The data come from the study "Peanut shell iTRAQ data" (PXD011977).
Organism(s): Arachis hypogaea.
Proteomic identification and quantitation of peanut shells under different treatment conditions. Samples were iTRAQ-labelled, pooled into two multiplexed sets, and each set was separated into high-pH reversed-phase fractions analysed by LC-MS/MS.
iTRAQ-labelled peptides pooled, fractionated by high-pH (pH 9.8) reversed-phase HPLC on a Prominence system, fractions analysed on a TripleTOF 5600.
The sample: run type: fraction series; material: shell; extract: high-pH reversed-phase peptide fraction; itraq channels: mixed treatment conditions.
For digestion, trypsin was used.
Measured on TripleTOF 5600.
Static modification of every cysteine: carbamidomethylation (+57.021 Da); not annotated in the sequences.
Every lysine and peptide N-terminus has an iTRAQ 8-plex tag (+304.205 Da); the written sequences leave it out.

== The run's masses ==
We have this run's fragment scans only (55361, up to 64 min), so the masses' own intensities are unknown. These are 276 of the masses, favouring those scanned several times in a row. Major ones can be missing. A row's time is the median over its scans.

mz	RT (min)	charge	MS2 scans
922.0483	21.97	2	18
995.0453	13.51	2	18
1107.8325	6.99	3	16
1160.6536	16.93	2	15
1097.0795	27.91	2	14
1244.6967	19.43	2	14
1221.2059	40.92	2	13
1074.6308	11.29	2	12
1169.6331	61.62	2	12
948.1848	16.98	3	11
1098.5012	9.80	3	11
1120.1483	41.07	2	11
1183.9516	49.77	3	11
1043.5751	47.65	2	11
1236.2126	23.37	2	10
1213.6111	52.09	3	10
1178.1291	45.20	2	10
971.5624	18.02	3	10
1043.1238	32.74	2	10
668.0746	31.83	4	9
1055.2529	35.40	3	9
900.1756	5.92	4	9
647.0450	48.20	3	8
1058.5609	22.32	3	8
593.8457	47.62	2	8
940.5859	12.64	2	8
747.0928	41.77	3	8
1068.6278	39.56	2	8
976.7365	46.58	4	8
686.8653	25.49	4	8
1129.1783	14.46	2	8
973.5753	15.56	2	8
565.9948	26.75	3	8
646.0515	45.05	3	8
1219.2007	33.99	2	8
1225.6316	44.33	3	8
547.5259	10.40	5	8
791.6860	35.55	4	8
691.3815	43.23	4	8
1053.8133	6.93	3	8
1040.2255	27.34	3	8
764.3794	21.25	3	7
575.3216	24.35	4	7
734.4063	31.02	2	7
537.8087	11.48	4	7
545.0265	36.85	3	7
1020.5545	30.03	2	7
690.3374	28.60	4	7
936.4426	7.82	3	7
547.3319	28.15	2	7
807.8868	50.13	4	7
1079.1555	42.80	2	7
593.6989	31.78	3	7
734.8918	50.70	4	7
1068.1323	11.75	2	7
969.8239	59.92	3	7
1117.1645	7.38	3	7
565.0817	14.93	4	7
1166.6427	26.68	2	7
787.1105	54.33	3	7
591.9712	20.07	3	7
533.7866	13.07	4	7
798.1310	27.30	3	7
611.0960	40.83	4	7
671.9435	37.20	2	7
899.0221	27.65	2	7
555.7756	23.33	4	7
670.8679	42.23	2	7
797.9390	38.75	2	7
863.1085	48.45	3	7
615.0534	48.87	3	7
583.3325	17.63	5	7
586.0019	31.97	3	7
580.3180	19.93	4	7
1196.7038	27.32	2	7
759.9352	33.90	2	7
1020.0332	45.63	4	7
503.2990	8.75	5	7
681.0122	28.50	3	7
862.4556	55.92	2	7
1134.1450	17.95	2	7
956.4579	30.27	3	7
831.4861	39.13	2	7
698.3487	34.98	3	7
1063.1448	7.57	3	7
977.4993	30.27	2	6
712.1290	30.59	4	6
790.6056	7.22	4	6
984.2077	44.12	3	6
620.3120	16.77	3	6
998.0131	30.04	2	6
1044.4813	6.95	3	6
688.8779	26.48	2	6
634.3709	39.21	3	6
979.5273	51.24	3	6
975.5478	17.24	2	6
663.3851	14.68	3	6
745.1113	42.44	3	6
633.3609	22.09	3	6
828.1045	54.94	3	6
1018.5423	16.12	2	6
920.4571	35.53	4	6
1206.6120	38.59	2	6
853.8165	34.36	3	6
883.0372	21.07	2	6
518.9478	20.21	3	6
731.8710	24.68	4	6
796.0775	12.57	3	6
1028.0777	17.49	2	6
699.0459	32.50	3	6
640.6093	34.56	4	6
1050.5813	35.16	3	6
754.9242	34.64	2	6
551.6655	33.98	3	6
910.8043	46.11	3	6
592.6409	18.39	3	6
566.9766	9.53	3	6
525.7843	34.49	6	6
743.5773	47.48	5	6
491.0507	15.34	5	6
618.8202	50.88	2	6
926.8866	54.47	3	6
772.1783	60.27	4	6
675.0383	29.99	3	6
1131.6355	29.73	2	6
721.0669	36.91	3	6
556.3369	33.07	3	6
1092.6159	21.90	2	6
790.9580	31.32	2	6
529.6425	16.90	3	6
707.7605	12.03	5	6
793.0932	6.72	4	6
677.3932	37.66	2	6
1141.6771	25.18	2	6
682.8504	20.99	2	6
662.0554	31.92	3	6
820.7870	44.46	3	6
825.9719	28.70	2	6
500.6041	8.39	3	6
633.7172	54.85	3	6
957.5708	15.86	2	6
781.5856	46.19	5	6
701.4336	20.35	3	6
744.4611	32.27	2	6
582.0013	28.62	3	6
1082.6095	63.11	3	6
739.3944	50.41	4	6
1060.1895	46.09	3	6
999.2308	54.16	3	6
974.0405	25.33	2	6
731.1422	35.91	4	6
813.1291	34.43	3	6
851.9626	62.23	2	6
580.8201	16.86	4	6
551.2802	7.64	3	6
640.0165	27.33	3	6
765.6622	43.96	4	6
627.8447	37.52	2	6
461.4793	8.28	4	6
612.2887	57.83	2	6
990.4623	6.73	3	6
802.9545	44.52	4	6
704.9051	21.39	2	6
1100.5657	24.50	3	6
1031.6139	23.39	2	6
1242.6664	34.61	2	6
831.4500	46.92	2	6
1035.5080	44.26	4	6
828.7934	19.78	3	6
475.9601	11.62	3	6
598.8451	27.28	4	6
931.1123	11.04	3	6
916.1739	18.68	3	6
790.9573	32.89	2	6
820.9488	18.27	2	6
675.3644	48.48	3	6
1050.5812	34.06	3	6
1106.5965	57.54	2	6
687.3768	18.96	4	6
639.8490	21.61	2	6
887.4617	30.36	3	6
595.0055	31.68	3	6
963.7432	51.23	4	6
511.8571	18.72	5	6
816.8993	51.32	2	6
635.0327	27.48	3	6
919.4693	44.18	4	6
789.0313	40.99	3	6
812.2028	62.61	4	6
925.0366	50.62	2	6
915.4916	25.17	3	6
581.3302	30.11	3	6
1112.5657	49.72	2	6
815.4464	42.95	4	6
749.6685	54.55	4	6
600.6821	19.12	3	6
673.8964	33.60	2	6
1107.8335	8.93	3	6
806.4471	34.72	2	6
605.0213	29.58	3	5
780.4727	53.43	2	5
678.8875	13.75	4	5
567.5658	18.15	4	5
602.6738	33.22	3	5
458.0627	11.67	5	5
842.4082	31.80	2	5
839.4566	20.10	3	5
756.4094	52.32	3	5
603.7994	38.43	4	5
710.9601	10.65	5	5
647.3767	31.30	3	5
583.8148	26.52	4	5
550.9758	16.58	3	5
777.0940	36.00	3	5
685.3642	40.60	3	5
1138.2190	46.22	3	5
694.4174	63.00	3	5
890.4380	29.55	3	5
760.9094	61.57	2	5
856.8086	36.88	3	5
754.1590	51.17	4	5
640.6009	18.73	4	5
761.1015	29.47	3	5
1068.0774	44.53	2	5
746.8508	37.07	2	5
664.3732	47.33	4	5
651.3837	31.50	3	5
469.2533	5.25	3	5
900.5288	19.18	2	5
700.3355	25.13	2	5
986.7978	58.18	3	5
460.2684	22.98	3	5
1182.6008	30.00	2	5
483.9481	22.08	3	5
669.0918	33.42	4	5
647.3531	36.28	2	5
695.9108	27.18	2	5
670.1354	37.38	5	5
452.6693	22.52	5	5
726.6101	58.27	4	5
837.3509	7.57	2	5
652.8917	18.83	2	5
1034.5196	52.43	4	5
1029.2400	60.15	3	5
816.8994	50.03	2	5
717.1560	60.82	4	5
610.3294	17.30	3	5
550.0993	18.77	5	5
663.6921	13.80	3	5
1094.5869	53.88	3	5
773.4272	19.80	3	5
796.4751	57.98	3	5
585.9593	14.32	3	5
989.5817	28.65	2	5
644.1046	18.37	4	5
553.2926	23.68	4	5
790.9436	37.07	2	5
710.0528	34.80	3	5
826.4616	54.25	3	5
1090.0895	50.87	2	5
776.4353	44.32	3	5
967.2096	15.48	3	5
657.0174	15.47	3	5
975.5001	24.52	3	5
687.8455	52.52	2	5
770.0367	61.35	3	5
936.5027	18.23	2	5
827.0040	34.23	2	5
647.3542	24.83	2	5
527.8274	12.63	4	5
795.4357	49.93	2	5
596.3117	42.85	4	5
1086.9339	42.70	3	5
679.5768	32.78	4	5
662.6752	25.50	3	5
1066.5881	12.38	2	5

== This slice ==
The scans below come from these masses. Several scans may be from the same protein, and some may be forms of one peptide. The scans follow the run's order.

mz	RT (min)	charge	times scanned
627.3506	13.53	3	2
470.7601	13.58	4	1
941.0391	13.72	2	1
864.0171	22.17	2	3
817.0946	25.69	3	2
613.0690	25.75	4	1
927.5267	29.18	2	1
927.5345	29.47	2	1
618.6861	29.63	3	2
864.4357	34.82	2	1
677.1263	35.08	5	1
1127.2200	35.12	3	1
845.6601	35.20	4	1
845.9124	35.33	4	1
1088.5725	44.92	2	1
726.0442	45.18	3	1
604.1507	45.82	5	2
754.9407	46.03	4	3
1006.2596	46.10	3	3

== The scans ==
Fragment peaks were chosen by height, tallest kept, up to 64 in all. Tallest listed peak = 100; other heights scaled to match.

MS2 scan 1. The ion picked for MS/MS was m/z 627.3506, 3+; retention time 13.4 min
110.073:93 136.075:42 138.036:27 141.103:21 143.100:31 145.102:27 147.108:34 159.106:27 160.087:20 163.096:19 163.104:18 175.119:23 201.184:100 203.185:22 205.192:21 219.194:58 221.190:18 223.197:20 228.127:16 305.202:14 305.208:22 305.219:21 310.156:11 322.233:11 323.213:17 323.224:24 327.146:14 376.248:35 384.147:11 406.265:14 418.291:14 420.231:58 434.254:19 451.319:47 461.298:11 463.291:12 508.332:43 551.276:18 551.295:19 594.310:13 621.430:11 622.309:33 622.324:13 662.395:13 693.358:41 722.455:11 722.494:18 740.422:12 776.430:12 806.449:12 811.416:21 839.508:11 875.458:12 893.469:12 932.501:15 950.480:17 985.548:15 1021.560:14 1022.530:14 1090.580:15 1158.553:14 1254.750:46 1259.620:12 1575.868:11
Suggested sequence: DMAALSGAHTIGK (99%)
Source protein: Peroxidase (Ahy_B07g087267, A0A444YBL7)
Peaks accounted for: immonium H (110.073), b1 (420.231), y1 (451.319), y2 (508.332), b4 (693.358), b2 (551.276), b7 (950.480), b3 (622.324), b5 (806.449), b6 (893.469), b6-H2O (875.458), b10 (1259.620), y3 (621.430)

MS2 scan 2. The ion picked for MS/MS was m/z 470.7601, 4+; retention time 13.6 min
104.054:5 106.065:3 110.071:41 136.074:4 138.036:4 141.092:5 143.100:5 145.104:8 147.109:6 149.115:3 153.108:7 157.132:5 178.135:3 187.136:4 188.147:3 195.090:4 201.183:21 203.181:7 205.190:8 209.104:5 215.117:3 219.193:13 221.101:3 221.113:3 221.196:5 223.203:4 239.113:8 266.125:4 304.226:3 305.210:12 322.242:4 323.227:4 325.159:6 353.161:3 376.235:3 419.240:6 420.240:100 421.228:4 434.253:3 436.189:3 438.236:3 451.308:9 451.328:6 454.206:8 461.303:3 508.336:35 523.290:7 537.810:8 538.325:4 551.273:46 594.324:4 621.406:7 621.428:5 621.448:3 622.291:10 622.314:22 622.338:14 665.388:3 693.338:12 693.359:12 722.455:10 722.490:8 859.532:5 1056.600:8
The same neutral mass as scan 1, in a different charge state and at about the same time. The peaks in common include that scan's b1, b2, b3, b4, y1, y2 and y3.
Suggested sequence: DMAALSGAHTIGK (99%)
Source protein: Peroxidase (Ahy_B07g087267, A0A444YBL7)
Peaks accounted for: b1 (420.240), b2 (551.273), immonium H (110.071), y2 (508.336), b3 (622.314), tag ion (305.210), b4 (693.359), y4 (722.455), y1 (451.308), internal-HT (239.113), y8-H2O (1056.600), y8^2 (537.810), a2 (523.290), y3 (621.428), y5 (859.532), immonium M (104.054), internal-GAH (266.125), a3 (594.324), internal-HT-H2O (221.101), y11^2 (665.388)

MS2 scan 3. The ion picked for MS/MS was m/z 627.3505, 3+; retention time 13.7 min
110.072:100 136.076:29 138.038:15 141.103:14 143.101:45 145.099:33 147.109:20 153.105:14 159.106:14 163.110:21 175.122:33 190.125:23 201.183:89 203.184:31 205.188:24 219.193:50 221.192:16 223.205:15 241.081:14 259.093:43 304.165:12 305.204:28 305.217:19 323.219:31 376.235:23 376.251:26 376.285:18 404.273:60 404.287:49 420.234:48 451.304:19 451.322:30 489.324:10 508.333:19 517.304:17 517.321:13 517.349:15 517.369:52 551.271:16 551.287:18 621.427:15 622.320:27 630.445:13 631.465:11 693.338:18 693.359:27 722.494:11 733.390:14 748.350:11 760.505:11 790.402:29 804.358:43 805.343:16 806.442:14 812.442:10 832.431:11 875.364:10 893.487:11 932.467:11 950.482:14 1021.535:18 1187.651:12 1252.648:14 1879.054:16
The same precursor as scan 1 and at about the same time. The peaks in common include that scan's b3, b4, b5, b6, b7, y1, y2 and y3.
Suggested sequence: DMAALSGAHTIGK (99%)
Source protein: Peroxidase (Ahy_B07g087267, A0A444YBL7)
Peaks accounted for: immonium H (110.072), b1 (420.234), y1 (451.322), b3 (622.320), b4 (693.359), tag ion (305.217), y2 (508.333), b2 (551.287), b8 (1021.535), y3 (621.427), b5 (806.442), b7 (950.482), b7-H2O (932.467), b6 (893.487)

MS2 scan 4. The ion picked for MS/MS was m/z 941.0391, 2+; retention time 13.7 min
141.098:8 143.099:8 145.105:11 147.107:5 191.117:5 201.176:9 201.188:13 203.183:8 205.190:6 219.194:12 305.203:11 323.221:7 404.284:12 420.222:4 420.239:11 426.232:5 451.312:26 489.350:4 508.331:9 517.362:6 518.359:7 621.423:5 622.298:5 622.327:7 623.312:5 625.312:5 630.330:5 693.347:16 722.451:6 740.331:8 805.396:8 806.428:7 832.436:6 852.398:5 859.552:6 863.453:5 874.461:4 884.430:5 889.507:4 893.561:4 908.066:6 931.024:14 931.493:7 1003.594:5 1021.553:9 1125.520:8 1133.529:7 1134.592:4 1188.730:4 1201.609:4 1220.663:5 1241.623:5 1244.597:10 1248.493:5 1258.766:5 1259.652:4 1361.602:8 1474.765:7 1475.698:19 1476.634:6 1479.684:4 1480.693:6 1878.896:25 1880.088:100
Suggested sequence: DMAALSGAHTIGK isolated at M+1 (99%)
Source protein: Peroxidase (Ahy_B07g087267, A0A444YBL7)
Peaks accounted for: y1 (451.312), b4 (693.347), b1 (420.239), y2 (508.331), b5 (806.428), b3 (622.327), b10-H2O (1241.623), y3 (621.423), y10 (1258.766), b10^2 (630.330), b10 (1259.652)

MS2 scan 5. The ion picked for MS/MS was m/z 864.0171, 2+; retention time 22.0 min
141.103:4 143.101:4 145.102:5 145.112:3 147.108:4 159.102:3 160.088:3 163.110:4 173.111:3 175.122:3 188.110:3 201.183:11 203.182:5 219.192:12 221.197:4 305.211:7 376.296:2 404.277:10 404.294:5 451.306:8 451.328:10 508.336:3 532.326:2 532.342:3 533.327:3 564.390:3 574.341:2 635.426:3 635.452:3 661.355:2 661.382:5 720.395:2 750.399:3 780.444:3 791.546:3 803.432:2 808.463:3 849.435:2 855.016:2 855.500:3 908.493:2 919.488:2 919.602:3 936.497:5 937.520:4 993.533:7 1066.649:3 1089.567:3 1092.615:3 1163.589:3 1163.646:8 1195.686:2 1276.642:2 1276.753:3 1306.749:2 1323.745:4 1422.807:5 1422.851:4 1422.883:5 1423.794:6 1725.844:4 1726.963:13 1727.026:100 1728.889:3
Suggested sequence: VQEFQGVAIK (99%)
Source protein: RCC1-like domain-containing protein (Ahy_B03g063750, A0A444ZXX3)
Peaks accounted for: prec (1727.026), b1 (404.277), b8 (1163.646), tag ion (305.211), b6 (993.533), b3 (661.382), b5 (936.497), y9 (1323.745), y3 (635.452), prec-NH3^2 (855.500), b2 (532.342), b7 (1092.615), b4 (808.463), y6 (919.602), y7 (1066.649), prec-H2O^2 (855.016), y8 (1195.686), b5-NH3 (919.488), y9-NH3 (1306.749)

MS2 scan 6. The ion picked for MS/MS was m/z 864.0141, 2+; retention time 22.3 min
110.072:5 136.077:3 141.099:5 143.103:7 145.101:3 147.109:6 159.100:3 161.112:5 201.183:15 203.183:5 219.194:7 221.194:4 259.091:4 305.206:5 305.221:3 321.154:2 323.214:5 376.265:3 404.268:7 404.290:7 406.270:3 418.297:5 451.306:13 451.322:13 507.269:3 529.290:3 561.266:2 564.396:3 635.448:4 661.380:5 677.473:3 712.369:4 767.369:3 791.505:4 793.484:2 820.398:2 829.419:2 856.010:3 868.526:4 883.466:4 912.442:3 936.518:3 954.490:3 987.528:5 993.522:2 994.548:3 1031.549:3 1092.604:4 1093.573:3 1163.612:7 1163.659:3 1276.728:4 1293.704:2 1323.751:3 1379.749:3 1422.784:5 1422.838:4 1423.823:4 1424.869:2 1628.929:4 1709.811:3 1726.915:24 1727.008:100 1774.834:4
Same precursor as scan 5 and at about the same time. The peaks in common include that scan's b3, b5, b6, b7, b8, y3 and y9.
Suggested sequence: VQEFQGVAIK (90%)
Source protein: RCC1-like domain-containing protein (Ahy_B03g063750, A0A444ZXX3)
Peaks accounted for: y1 (451.322), b1 (404.290), b3 (661.380), b9 (1276.728), y3 (635.448), b7 (1092.604), y2 (564.396), b5 (936.518), b8 (1163.659), y9 (1323.751), b6 (993.522)

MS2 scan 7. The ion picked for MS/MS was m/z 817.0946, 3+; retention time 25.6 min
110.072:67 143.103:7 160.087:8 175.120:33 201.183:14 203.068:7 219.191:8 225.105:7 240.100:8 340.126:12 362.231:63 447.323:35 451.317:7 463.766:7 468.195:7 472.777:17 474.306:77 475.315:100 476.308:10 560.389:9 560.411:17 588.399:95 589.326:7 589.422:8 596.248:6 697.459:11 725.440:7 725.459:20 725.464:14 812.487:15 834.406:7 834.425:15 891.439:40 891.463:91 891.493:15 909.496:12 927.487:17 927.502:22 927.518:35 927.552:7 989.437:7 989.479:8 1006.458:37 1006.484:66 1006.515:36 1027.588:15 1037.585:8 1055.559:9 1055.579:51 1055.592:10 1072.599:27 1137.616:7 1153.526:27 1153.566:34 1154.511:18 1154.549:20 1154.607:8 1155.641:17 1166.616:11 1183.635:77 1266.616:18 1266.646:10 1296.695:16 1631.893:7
Suggested sequence: GLLHSDQELFNGGSTDSLVR (75%); or GLLHSDQQLFNGGSTDSIVR isolated at M+1 (25%)
More than one peptide fits the precursor and some of the fragments.
Source protein: Peroxidase (Ahy_B07g087267, A0A444YBL7), if the peptide is right
Peaks accounted for, assuming the first: b2 (475.315), b3 (588.399), y9 (891.463), y4 (474.306), immonium H (110.072), b1 (362.231), b7 (1055.579), b6 (927.518), a2 (447.323), y1 (175.120), b4 (725.459), a3 (560.411), y8 (834.425), b5 (812.487), internal-HSD (340.126), b6-H2O (909.496), a4 (697.459), b8-H2O (1166.616), b7-H2O (1037.585), y5 (589.326)

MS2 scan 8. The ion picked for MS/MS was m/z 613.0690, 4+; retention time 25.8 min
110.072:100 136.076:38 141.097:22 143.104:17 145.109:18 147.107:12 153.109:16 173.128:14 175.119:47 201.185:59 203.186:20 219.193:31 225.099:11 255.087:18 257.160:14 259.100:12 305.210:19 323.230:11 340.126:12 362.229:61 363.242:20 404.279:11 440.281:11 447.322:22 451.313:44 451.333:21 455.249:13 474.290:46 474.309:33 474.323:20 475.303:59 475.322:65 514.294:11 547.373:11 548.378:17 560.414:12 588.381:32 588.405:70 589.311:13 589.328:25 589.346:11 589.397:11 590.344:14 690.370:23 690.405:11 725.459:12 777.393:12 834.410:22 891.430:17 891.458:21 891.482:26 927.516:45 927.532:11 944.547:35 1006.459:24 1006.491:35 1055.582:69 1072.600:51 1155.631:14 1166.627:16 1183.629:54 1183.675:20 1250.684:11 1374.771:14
Suggested sequence: GLLHSDQELFNGGSTDSLVR (98%)
Source protein: Peroxidase (Ahy_B07g087267, A0A444YBL7)
Peaks accounted for: immonium H (110.072), b3 (588.405), b7 (1055.582), b2 (475.322), b1 (362.229), y1 (175.119), b6 (927.516), y4 (474.309), y5 (589.328), y6 (690.370), a2 (447.322), y9 (891.458), b8-H2O (1166.627), y2-NH3 (257.160), internal-HSD (340.126), a3 (560.414), b4 (725.459)

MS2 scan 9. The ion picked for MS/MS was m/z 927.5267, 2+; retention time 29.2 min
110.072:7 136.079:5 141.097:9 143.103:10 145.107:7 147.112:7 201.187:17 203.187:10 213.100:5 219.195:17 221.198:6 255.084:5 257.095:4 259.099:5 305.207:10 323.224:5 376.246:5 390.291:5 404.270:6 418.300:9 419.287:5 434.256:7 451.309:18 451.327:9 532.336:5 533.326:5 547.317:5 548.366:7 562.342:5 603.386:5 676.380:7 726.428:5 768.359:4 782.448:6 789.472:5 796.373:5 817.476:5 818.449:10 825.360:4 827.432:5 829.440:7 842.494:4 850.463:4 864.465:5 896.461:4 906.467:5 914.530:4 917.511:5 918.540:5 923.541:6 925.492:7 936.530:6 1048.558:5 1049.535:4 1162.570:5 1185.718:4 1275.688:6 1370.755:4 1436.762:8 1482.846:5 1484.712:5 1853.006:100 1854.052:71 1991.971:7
Suggested sequence: IEELQMNLQK (90%)
Source protein: Small ribosomal subunit protein uS19c (Ahy_A09g046524, A0A445BQ34)
Peaks accounted for: prec (1854.052), y1 (451.327), b1 (418.300), y9 (1436.762), b3 (676.380), b8 (1275.688), prec-H2O^2 (918.540), y2-NH3 (562.342), b4 (789.472), b5 (917.511), b6 (1048.558)

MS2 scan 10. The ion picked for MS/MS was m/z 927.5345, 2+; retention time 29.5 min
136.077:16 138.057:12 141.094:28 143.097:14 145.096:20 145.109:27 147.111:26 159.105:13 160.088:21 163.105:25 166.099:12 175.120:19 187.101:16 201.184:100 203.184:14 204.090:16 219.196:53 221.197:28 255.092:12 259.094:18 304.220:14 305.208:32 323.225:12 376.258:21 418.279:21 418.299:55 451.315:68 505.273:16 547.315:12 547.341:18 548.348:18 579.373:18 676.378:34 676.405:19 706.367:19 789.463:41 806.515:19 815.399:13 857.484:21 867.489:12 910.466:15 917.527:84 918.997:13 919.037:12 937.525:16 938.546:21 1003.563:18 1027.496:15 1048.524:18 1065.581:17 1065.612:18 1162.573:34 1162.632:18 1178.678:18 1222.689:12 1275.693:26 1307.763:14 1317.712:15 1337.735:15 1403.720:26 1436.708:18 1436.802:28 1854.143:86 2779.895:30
Same precursor as scan 9 and at about the same time. Shared peaks include that scan's b1, b3, b4, b5 and b8.
Suggested sequence: IEELQMNLQK (99%)
Source protein: Small ribosomal subunit protein uS19c (Ahy_A09g046524, A0A445BQ34)
Peaks accounted for: b5 (917.527), y1 (451.315), b1 (418.299), b4 (789.463), b3 (676.378), b8 (1275.693), y4 (806.515), y6 (1065.612), y2 (579.373), b2 (547.341), y7 (1178.678), prec-NH3^2 (919.037)

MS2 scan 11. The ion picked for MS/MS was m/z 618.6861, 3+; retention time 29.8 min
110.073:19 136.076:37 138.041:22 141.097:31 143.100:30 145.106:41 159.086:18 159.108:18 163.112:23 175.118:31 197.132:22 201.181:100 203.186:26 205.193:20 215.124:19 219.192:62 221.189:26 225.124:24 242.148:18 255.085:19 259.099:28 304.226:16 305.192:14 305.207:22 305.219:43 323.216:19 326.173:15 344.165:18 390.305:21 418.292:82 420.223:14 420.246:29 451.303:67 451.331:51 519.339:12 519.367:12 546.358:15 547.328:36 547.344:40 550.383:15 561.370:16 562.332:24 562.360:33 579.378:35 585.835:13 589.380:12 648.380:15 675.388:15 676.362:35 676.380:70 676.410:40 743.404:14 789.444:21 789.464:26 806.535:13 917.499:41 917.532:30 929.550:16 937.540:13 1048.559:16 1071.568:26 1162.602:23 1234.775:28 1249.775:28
The same neutral mass as scan 9, in a different charge state. Shared peaks include that scan's b1, b3, b4, b5 and b6.
Suggested sequence: IEELQMNLQK (99%)
Source protein: Small ribosomal subunit protein uS19c (Ahy_A09g046524, A0A445BQ34)
Peaks accounted for: b1 (418.292), b3 (676.380), b2 (547.344), y2 (579.378), y2-NH3 (562.360), b5 (917.532), b4 (789.464), b7 (1162.602), a1 (390.305), b6 (1048.559), a3 (648.380), y5 (937.540), a2 (519.339)

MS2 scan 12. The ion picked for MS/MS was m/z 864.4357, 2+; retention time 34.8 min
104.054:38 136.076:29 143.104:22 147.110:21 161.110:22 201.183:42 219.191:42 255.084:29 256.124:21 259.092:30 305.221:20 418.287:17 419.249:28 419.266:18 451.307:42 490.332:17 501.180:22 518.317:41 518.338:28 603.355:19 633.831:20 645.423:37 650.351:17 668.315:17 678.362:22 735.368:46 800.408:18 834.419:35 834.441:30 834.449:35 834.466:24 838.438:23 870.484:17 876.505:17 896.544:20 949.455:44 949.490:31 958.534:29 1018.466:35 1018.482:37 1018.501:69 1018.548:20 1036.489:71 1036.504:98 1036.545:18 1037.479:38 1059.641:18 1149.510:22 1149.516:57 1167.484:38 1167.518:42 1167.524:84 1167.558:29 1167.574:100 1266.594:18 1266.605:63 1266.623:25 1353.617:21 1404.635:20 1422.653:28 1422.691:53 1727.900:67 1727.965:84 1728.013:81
Suggested sequence: NVCGVDSMVSSVVA (99%)
Source protein: Cysteine proteinase (Ahy_B06g079858, A0A444YGD5)
Peaks accounted for: b7 (1036.504), b7-H2O (1018.501), b9 (1266.605), b8-H2O (1149.516), b4 (735.368), b6 (949.455), b2 (518.317), immonium M (104.054), b5 (834.441), b8 (1167.558), b1 (419.249), b11-H2O (1422.653), b3 (678.362), b10 (1353.617), a2 (490.332), a3 (650.351)

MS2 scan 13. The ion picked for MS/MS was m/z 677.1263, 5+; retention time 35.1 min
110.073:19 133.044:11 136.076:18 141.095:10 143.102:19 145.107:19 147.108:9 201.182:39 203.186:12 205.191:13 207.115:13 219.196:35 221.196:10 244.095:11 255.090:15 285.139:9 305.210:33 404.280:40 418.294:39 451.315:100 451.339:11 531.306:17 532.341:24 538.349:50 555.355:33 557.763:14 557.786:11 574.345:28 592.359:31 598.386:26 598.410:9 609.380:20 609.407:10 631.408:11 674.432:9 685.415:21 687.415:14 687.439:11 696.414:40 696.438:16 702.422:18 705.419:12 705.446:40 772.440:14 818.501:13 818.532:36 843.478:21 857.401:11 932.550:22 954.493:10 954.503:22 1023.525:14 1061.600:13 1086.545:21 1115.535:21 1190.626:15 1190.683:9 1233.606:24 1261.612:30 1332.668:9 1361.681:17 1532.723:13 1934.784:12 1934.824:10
Suggested sequence: LHFHDCFVN[+0.9840]GCDGSVLLDDTSSFK isolated at M+2 (80%); or LHFHDCFVNGCDGSVLLDDTSSFK isolated at M+3 (5%)
The 1 Da shift has two readings: isotope or deamidation.
Source protein: Peroxidase (Ahy_B07g087267, A0A444YBL7)
Peaks accounted for, assuming the first: y1 (451.315), b1 (418.294), b2 (555.355), tag ion (305.210), b7 (1261.612), y2 (598.386), a7 (1233.606), b5 (954.503), y3 (685.415), immonium H (110.073), b3 (702.422), y4 (772.440), b10 (1532.723), immonium C(cam) (133.044), b14-NH3 (1934.824), a3 (674.432)

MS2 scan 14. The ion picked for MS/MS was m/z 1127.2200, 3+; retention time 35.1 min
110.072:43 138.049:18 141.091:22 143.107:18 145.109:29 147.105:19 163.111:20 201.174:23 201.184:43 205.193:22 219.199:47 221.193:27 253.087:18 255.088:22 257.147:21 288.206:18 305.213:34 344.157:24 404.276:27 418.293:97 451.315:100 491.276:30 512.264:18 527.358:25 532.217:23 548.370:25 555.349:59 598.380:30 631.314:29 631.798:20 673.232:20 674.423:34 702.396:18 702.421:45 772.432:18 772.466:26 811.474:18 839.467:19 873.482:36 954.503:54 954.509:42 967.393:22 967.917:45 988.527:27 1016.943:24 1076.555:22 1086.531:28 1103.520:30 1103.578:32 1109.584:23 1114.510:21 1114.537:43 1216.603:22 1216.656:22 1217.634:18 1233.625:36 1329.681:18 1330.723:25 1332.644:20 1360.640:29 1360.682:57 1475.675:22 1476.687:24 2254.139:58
Suggested sequence: LHFHDCFVN[+0.9840]GCDGSVLLDDTSSFK (45%); or LHFHDCFVNGCDGSVLLDDTSSFK isolated at M+1 (40%)
The 1 Da shift has two readings: isotope or deamidation.
Source protein: Peroxidase (Ahy_B07g087267, A0A444YBL7)
Peaks accounted for, assuming the first: y1 (451.315), b1 (418.293), b2 (555.349), b8 (1360.682), b14-NH3^2 (967.917), b3 (702.421), immonium H (110.072), b6 (1114.537), b5 (954.509), y5 (873.482), tag ion (305.213), a3 (674.423), y2 (598.380), b7^2 (631.314), y7-NH3 (1086.531), y6 (988.527), a2 (527.358), b9 iso1 (1476.687), b15-H2O^2 (1016.943), y8 (1216.656), b14-H2O^2 (967.393), b9 (1475.675), b4 (839.467), y4 (772.432)

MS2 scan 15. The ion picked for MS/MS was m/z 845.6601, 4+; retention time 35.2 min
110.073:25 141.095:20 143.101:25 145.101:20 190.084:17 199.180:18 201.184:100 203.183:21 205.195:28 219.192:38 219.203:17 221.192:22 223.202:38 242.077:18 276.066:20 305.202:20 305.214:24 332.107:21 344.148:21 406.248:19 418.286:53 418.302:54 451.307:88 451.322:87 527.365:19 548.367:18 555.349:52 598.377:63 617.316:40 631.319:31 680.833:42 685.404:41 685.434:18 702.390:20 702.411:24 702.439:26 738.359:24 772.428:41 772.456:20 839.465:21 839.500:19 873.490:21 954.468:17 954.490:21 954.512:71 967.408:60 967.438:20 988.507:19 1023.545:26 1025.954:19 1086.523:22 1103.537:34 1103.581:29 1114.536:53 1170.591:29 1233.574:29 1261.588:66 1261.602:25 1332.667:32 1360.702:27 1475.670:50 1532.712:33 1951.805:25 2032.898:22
Suggested sequence: LHFHDCFVN[+0.9840]GCDGSVLLDDTSSFK (98%)
Source protein: Peroxidase (Ahy_B07g087267, A0A444YBL7)
Peaks accounted for: y1 (451.322), b5 (954.512), y2 (598.377), b14-H2O^2 (967.408), b1 (418.302), b6 (1114.536), b2 (555.349), b9 (1475.670), b8^2 (680.833), y3 (685.404), y7 (1103.537), b10 (1532.712), a8 (1332.667), b7^2 (631.319), b8 (1360.702), b14 (1951.805), b7 (1261.602), immonium H (110.073), b3 (702.411), b9^2 (738.359), b15-H2O (2032.898), y7-NH3 (1086.523), b4 (839.465), y5 (873.490), internal-DDT (332.107), y4 (772.456), a2 (527.365), y6 (988.507), b15^2 (1025.954)

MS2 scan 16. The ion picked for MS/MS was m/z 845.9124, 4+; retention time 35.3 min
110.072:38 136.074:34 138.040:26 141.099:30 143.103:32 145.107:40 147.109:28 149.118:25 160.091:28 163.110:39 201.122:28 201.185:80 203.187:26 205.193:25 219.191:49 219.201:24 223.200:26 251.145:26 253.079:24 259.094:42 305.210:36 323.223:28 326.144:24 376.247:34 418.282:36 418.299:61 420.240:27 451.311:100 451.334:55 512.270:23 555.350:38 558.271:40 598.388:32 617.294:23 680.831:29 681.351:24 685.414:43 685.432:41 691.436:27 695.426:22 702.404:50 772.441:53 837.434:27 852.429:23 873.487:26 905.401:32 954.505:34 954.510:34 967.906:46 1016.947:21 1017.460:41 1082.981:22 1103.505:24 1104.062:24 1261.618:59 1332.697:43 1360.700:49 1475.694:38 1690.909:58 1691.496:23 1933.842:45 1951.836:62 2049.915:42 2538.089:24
Suggested sequence: LHFHDCFVN[+0.9840]GCDGSVLLDDTSSFK isolated at M+1 (75%); or LHFHDCFVNGCDGSVLLDDTSSFK isolated at M+2 (15%)
The 1 Da shift has two readings: isotope or deamidation.
Source protein: Peroxidase (Ahy_B07g087267, A0A444YBL7)
Peaks accounted for, assuming the first: y1 (451.311), b14 (1951.836), b1 (418.299), b7 (1261.618), y4 (772.441), b8 (1360.700), b14-NH3^2 (967.906), b14-H2O (1933.842), y3 (685.414), b15-NH3^2 (1017.460), b9 (1475.694), immonium H (110.072), b2 (555.350), tag ion (305.210), b5 (954.510), y2 (598.388), b8^2 (680.831), b4^2 (420.240), y5 (873.487), b15-H2O^2 (1016.947)

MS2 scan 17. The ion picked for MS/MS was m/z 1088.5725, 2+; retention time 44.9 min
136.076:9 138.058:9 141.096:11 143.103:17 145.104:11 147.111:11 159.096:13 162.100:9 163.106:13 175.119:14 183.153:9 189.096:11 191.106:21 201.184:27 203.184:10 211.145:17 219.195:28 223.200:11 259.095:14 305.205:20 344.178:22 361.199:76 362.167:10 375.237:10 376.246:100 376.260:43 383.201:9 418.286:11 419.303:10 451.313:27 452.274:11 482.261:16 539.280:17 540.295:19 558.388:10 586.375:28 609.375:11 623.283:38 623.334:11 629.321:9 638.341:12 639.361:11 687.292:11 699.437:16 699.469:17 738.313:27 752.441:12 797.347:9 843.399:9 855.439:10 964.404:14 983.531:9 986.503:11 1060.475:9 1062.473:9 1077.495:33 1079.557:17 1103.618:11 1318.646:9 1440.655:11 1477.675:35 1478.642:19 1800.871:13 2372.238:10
Suggested sequence: APILPTSDLPEN[+0.9840]FDWR (99%)
Source protein: Cysteine proteinase (Ahy_B06g079858, A0A444YGD5)
Peaks accounted for: b1 (376.246), y2 (361.199), y4 (623.283), y12 (1477.675), y8 (1077.495), b3 (586.375), y5 (738.313), y2-NH3 (344.178), prec-H2O^2 (1079.557), internal-PI (211.145), b4 (699.469), y7 (964.404), y1 (175.119), y15 (1800.871), a3 (558.388), y14-H2O^2 (843.399), y8-NH3 (1060.475)

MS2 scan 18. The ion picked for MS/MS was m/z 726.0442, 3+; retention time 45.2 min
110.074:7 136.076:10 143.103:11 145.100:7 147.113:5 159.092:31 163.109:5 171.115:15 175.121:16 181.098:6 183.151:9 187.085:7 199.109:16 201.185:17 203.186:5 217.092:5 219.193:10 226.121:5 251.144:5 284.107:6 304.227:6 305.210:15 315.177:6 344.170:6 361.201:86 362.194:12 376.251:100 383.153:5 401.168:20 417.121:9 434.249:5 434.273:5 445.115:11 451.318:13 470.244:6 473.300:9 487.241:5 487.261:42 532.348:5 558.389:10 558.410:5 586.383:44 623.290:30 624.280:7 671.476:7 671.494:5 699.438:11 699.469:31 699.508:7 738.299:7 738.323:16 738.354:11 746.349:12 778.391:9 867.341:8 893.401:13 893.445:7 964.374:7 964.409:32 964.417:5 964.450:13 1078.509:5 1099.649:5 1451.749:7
The same neutral mass as scan 17, in a different charge state and at about the same time. Shared peaks include that scan's b1, b3, b4, y1, y2, y4, y5 and y7.
Suggested sequence: APILPTSDLPEN[+0.9840]FDWR (95%)
Source protein: Cysteine proteinase (Ahy_B06g079858, A0A444YGD5)
Peaks accounted for: b1 (376.251), y2 (361.201), b3 (586.383), immonium W (159.092), b4 (699.469), y4 (623.290), internal-PTSD (401.168), internal-PT (199.109), y1 (175.121), y5 (738.323), internal-PT-CO (171.115), a3 (558.389), b2 (473.300), a4 (671.476), y2-NH3 (344.170), internal-PT-H2O (181.098), y7 (964.417), b8 (1099.649)

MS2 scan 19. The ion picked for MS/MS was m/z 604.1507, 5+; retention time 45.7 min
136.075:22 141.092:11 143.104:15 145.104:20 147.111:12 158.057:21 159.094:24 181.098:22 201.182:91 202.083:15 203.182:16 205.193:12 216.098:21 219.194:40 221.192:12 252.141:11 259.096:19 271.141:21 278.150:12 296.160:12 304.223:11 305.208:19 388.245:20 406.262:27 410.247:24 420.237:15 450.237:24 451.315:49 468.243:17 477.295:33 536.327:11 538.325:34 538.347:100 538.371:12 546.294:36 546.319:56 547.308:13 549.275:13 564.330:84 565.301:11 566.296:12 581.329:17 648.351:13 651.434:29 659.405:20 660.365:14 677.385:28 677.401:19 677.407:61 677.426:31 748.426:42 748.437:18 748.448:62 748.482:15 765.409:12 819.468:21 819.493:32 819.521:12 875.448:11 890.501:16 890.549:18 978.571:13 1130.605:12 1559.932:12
Suggested sequence: TASLAAANSGVLPPPTATLSQLISK (90%)
Source protein: Peroxidase (Ahy_B07g087267, A0A444YBL7)
Peaks accounted for: y2 (538.347), b3 (564.330), b5 (748.448), b4 (677.407), b3-H2O (546.319), y1 (451.315), b2 (477.295), b6 (819.493), y3 (651.434), b1 (406.262), b4-H2O (659.405), internal-PPTATL (581.329), internal-PPTAT (468.243), internal-PPT-H2O (278.150), y12 (1559.932), internal-PPT (296.160), b10-H2O (1130.605), internal-PPPTAT (565.301), a3 (536.327)

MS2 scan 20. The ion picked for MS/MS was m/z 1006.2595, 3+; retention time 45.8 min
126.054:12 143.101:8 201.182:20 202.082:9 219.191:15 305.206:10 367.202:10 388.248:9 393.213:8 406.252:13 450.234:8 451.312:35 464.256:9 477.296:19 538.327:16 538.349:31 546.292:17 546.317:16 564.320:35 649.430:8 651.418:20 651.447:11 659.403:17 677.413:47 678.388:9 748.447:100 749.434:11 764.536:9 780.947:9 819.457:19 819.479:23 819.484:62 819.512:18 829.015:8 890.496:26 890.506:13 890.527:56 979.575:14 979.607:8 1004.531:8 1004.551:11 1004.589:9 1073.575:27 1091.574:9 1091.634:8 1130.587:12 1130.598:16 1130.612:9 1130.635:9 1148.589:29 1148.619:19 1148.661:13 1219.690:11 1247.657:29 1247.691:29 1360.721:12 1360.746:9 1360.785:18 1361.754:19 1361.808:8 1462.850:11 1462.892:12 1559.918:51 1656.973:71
Same neutral mass as scan 19, in a different charge state and at about the same time. Recurring here: that scan's b3, b4, b5, b6, y1, y2, y3 and y12.
Suggested sequence: TASLAAANSGVLPPPTATLSQLISK (99%)
Source protein: Peroxidase (Ahy_B07g087267, A0A444YBL7)
Peaks accounted for: b5 (748.447), y13 (1656.973), b6 (819.484), b7 (890.527), y12 (1559.918), b4 (677.413), b3 (564.320), y1 (451.312), y2 (538.349), b11 (1247.691), b9-H2O (1073.575), b10 (1148.619), b2 (477.296), b12 (1360.785), b4-H2O (659.403), y7-NH3^2 (538.327), b3-H2O (546.317), b1 (406.252), y11 (1462.892), a11 (1219.690), b8 (1004.551), y3 (651.447), b10-H2O (1130.612), internal-NS (202.082), y6 (979.607), internal-PPPT (393.213)

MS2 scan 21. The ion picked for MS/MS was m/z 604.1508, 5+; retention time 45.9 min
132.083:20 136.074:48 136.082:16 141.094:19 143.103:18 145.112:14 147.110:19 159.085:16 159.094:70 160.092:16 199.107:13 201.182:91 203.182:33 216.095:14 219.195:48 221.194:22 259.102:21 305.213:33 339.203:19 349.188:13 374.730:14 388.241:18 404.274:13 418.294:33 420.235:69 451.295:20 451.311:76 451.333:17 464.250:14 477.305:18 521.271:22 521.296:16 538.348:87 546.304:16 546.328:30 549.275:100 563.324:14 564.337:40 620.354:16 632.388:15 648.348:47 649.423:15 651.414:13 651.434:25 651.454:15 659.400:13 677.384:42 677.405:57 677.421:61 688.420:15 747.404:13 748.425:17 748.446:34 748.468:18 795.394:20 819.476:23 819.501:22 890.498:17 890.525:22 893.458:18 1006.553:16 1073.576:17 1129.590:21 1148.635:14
Same precursor as scan 19 and at about the same time. Shared peaks include scan 19's b2, b3, b4, b5, b6, y1, y2 and y3.
Suggested sequence: TASLAAANSGVLPPPTATLSQLISK (90%)
Source protein: Peroxidase (Ahy_B07g087267, A0A444YBL7)
Peaks accounted for: y2 (538.348), y1 (451.311), b4 (677.421), b3 (564.337), b5 (748.446), tag ion (305.213), b3-H2O (546.328), y3 (651.434), b6 (819.476), b7 (890.525), internal-NSG (259.102), b2 (477.305), b9-H2O (1073.576), a4 (649.423), internal-PPPTA (464.250), b10 (1148.635), b4-H2O (659.400)

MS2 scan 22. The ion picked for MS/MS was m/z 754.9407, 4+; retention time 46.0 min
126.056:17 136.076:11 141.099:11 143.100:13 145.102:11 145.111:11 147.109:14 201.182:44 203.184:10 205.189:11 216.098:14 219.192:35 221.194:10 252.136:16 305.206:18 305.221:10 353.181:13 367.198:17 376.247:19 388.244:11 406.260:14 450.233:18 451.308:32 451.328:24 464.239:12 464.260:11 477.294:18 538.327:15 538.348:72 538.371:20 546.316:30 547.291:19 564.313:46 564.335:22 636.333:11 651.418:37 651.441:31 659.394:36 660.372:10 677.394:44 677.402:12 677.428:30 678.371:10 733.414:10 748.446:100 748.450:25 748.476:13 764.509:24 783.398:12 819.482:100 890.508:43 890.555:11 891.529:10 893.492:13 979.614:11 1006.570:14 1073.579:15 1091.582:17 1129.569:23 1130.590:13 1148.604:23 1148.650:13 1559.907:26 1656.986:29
Same neutral mass as scan 21, in a different charge state and at about the same time. Recurring here: scan 21's b2, b3, b5, b6, b7, y1, y2 and y3.
Suggested sequence: TASLAAANSGVLPPPTATLSQLISK (99%)
Source protein: Peroxidase (Ahy_B07g087267, A0A444YBL7)
Peaks accounted for: b6 (819.482), y2 (538.348), b7 (890.508), b4-H2O (659.394), y1 (451.308), y3 (651.441), b3-H2O (546.316), y13 (1656.986), y12 (1559.907), b5 (748.450), y4 (764.509), b10 (1148.604), b3 (564.335), b2 (477.294), b9 (1091.582), b9-H2O (1073.579), y7-NH3^2 (538.327), b1 (406.260), internal-SQ (216.098), b10-H2O (1130.590), b4 (677.402), y6 (979.614)

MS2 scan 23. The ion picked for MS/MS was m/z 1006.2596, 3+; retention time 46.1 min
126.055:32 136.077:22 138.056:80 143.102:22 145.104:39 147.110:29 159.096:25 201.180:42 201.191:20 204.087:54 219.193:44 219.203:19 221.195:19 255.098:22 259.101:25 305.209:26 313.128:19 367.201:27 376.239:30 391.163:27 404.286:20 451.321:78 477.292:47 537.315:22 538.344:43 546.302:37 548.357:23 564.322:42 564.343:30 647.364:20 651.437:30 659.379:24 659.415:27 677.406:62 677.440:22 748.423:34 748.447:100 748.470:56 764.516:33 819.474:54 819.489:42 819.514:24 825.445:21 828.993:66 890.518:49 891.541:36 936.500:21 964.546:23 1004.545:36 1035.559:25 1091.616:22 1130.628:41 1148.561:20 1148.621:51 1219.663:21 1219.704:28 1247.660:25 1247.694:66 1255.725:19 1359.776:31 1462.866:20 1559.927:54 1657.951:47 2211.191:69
Same precursor as scan 20 and at about the same time. Shared peaks include scan 20's b7, b10, b11, y1, y2, y3, y11 and y12.
Suggested sequence: TASLAAANSGVLPPPTATLSQLISK (99%)
Source protein: Peroxidase (Ahy_B07g087267, A0A444YBL7)
Peaks accounted for: b5 (748.447), y1 (451.321), b11 (1247.694), y13^2 (828.993), b4 (677.406), y12 (1559.927), b10 (1148.621), b7 (890.518), b2 (477.292), y2 (538.344), b3 (564.322), b6 (819.489), b10-H2O (1130.628), y4 (764.516), y3 (651.437), b4-H2O (659.415), tag ion (305.209), internal-NSG (259.101), b9 (1091.616), y11 (1462.866)

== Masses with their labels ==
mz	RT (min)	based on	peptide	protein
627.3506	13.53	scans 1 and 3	DMAALSGAHTIGK	Peroxidase (A0A444YBL7)
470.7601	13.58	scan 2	DMAALSGAHTIGK	Peroxidase (A0A444YBL7)
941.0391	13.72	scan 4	DMAALSGAHTIGK isolated at M+1	Peroxidase (A0A444YBL7)
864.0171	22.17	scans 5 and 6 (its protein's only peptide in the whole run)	VQEFQGVAIK	RCC1-like domain-containing protein (A0A444ZXX3) (rests on one peptide)
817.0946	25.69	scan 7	GLLHSDQELFNGGSTDSLVR (uncertain)	Peroxidase (A0A444YBL7), if the peptide is right
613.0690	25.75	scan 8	GLLHSDQELFNGGSTDSLVR	Peroxidase (A0A444YBL7)
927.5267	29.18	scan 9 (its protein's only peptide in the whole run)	IEELQMNLQK	Small ribosomal subunit protein uS19c (A0A445BQ34) (rests on one peptide)
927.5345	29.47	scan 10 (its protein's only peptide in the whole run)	IEELQMNLQK	Small ribosomal subunit protein uS19c (A0A445BQ34) (rests on one peptide)
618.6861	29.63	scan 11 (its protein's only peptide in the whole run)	IEELQMNLQK	Small ribosomal subunit protein uS19c (A0A445BQ34) (rests on one peptide)
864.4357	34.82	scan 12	NVCGVDSMVSSVVA	Cysteine proteinase (A0A444YGD5)
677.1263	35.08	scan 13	LHFHDCFVN[+0.9840]GCDGSVLLDDTSSFK isolated at M+2 (uncertain)	Peroxidase (A0A444YBL7)
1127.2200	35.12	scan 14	LHFHDCFVN[+0.9840]GCDGSVLLDDTSSFK (uncertain)	Peroxidase (A0A444YBL7)
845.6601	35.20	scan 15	LHFHDCFVN[+0.9840]GCDGSVLLDDTSSFK	Peroxidase (A0A444YBL7)
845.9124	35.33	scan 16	LHFHDCFVN[+0.9840]GCDGSVLLDDTSSFK isolated at M+1 (uncertain)	Peroxidase (A0A444YBL7)
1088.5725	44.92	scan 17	APILPTSDLPEN[+0.9840]FDWR	Cysteine proteinase (A0A444YGD5)
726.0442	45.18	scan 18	APILPTSDLPEN[+0.9840]FDWR	Cysteine proteinase (A0A444YGD5)
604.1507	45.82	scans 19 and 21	TASLAAANSGVLPPPTATLSQLISK	Peroxidase (A0A444YBL7)
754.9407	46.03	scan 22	TASLAAANSGVLPPPTATLSQLISK	Peroxidase (A0A444YBL7)
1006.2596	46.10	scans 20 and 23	TASLAAANSGVLPPPTATLSQLISK	Peroxidase (A0A444YBL7)

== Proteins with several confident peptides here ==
- Scans 1, 2, 3, 4, 8, 13, 14, 15, 16, 19, 20, 21, 22 and 23: 4 peptides of Peroxidase (Ahy_B07g087267, A0A444YBL7). These scans cover residues 63-86, 152-176, 186-198 and 262-281 of its 322 residues. Scan 7 may belong here too.
- Scans 12, 17 and 18: 2 peptides of Cysteine proteinase (Ahy_B06g079858, A0A444YGD5). These scans cover residues 119-134 and 339-352 of its 360 residues.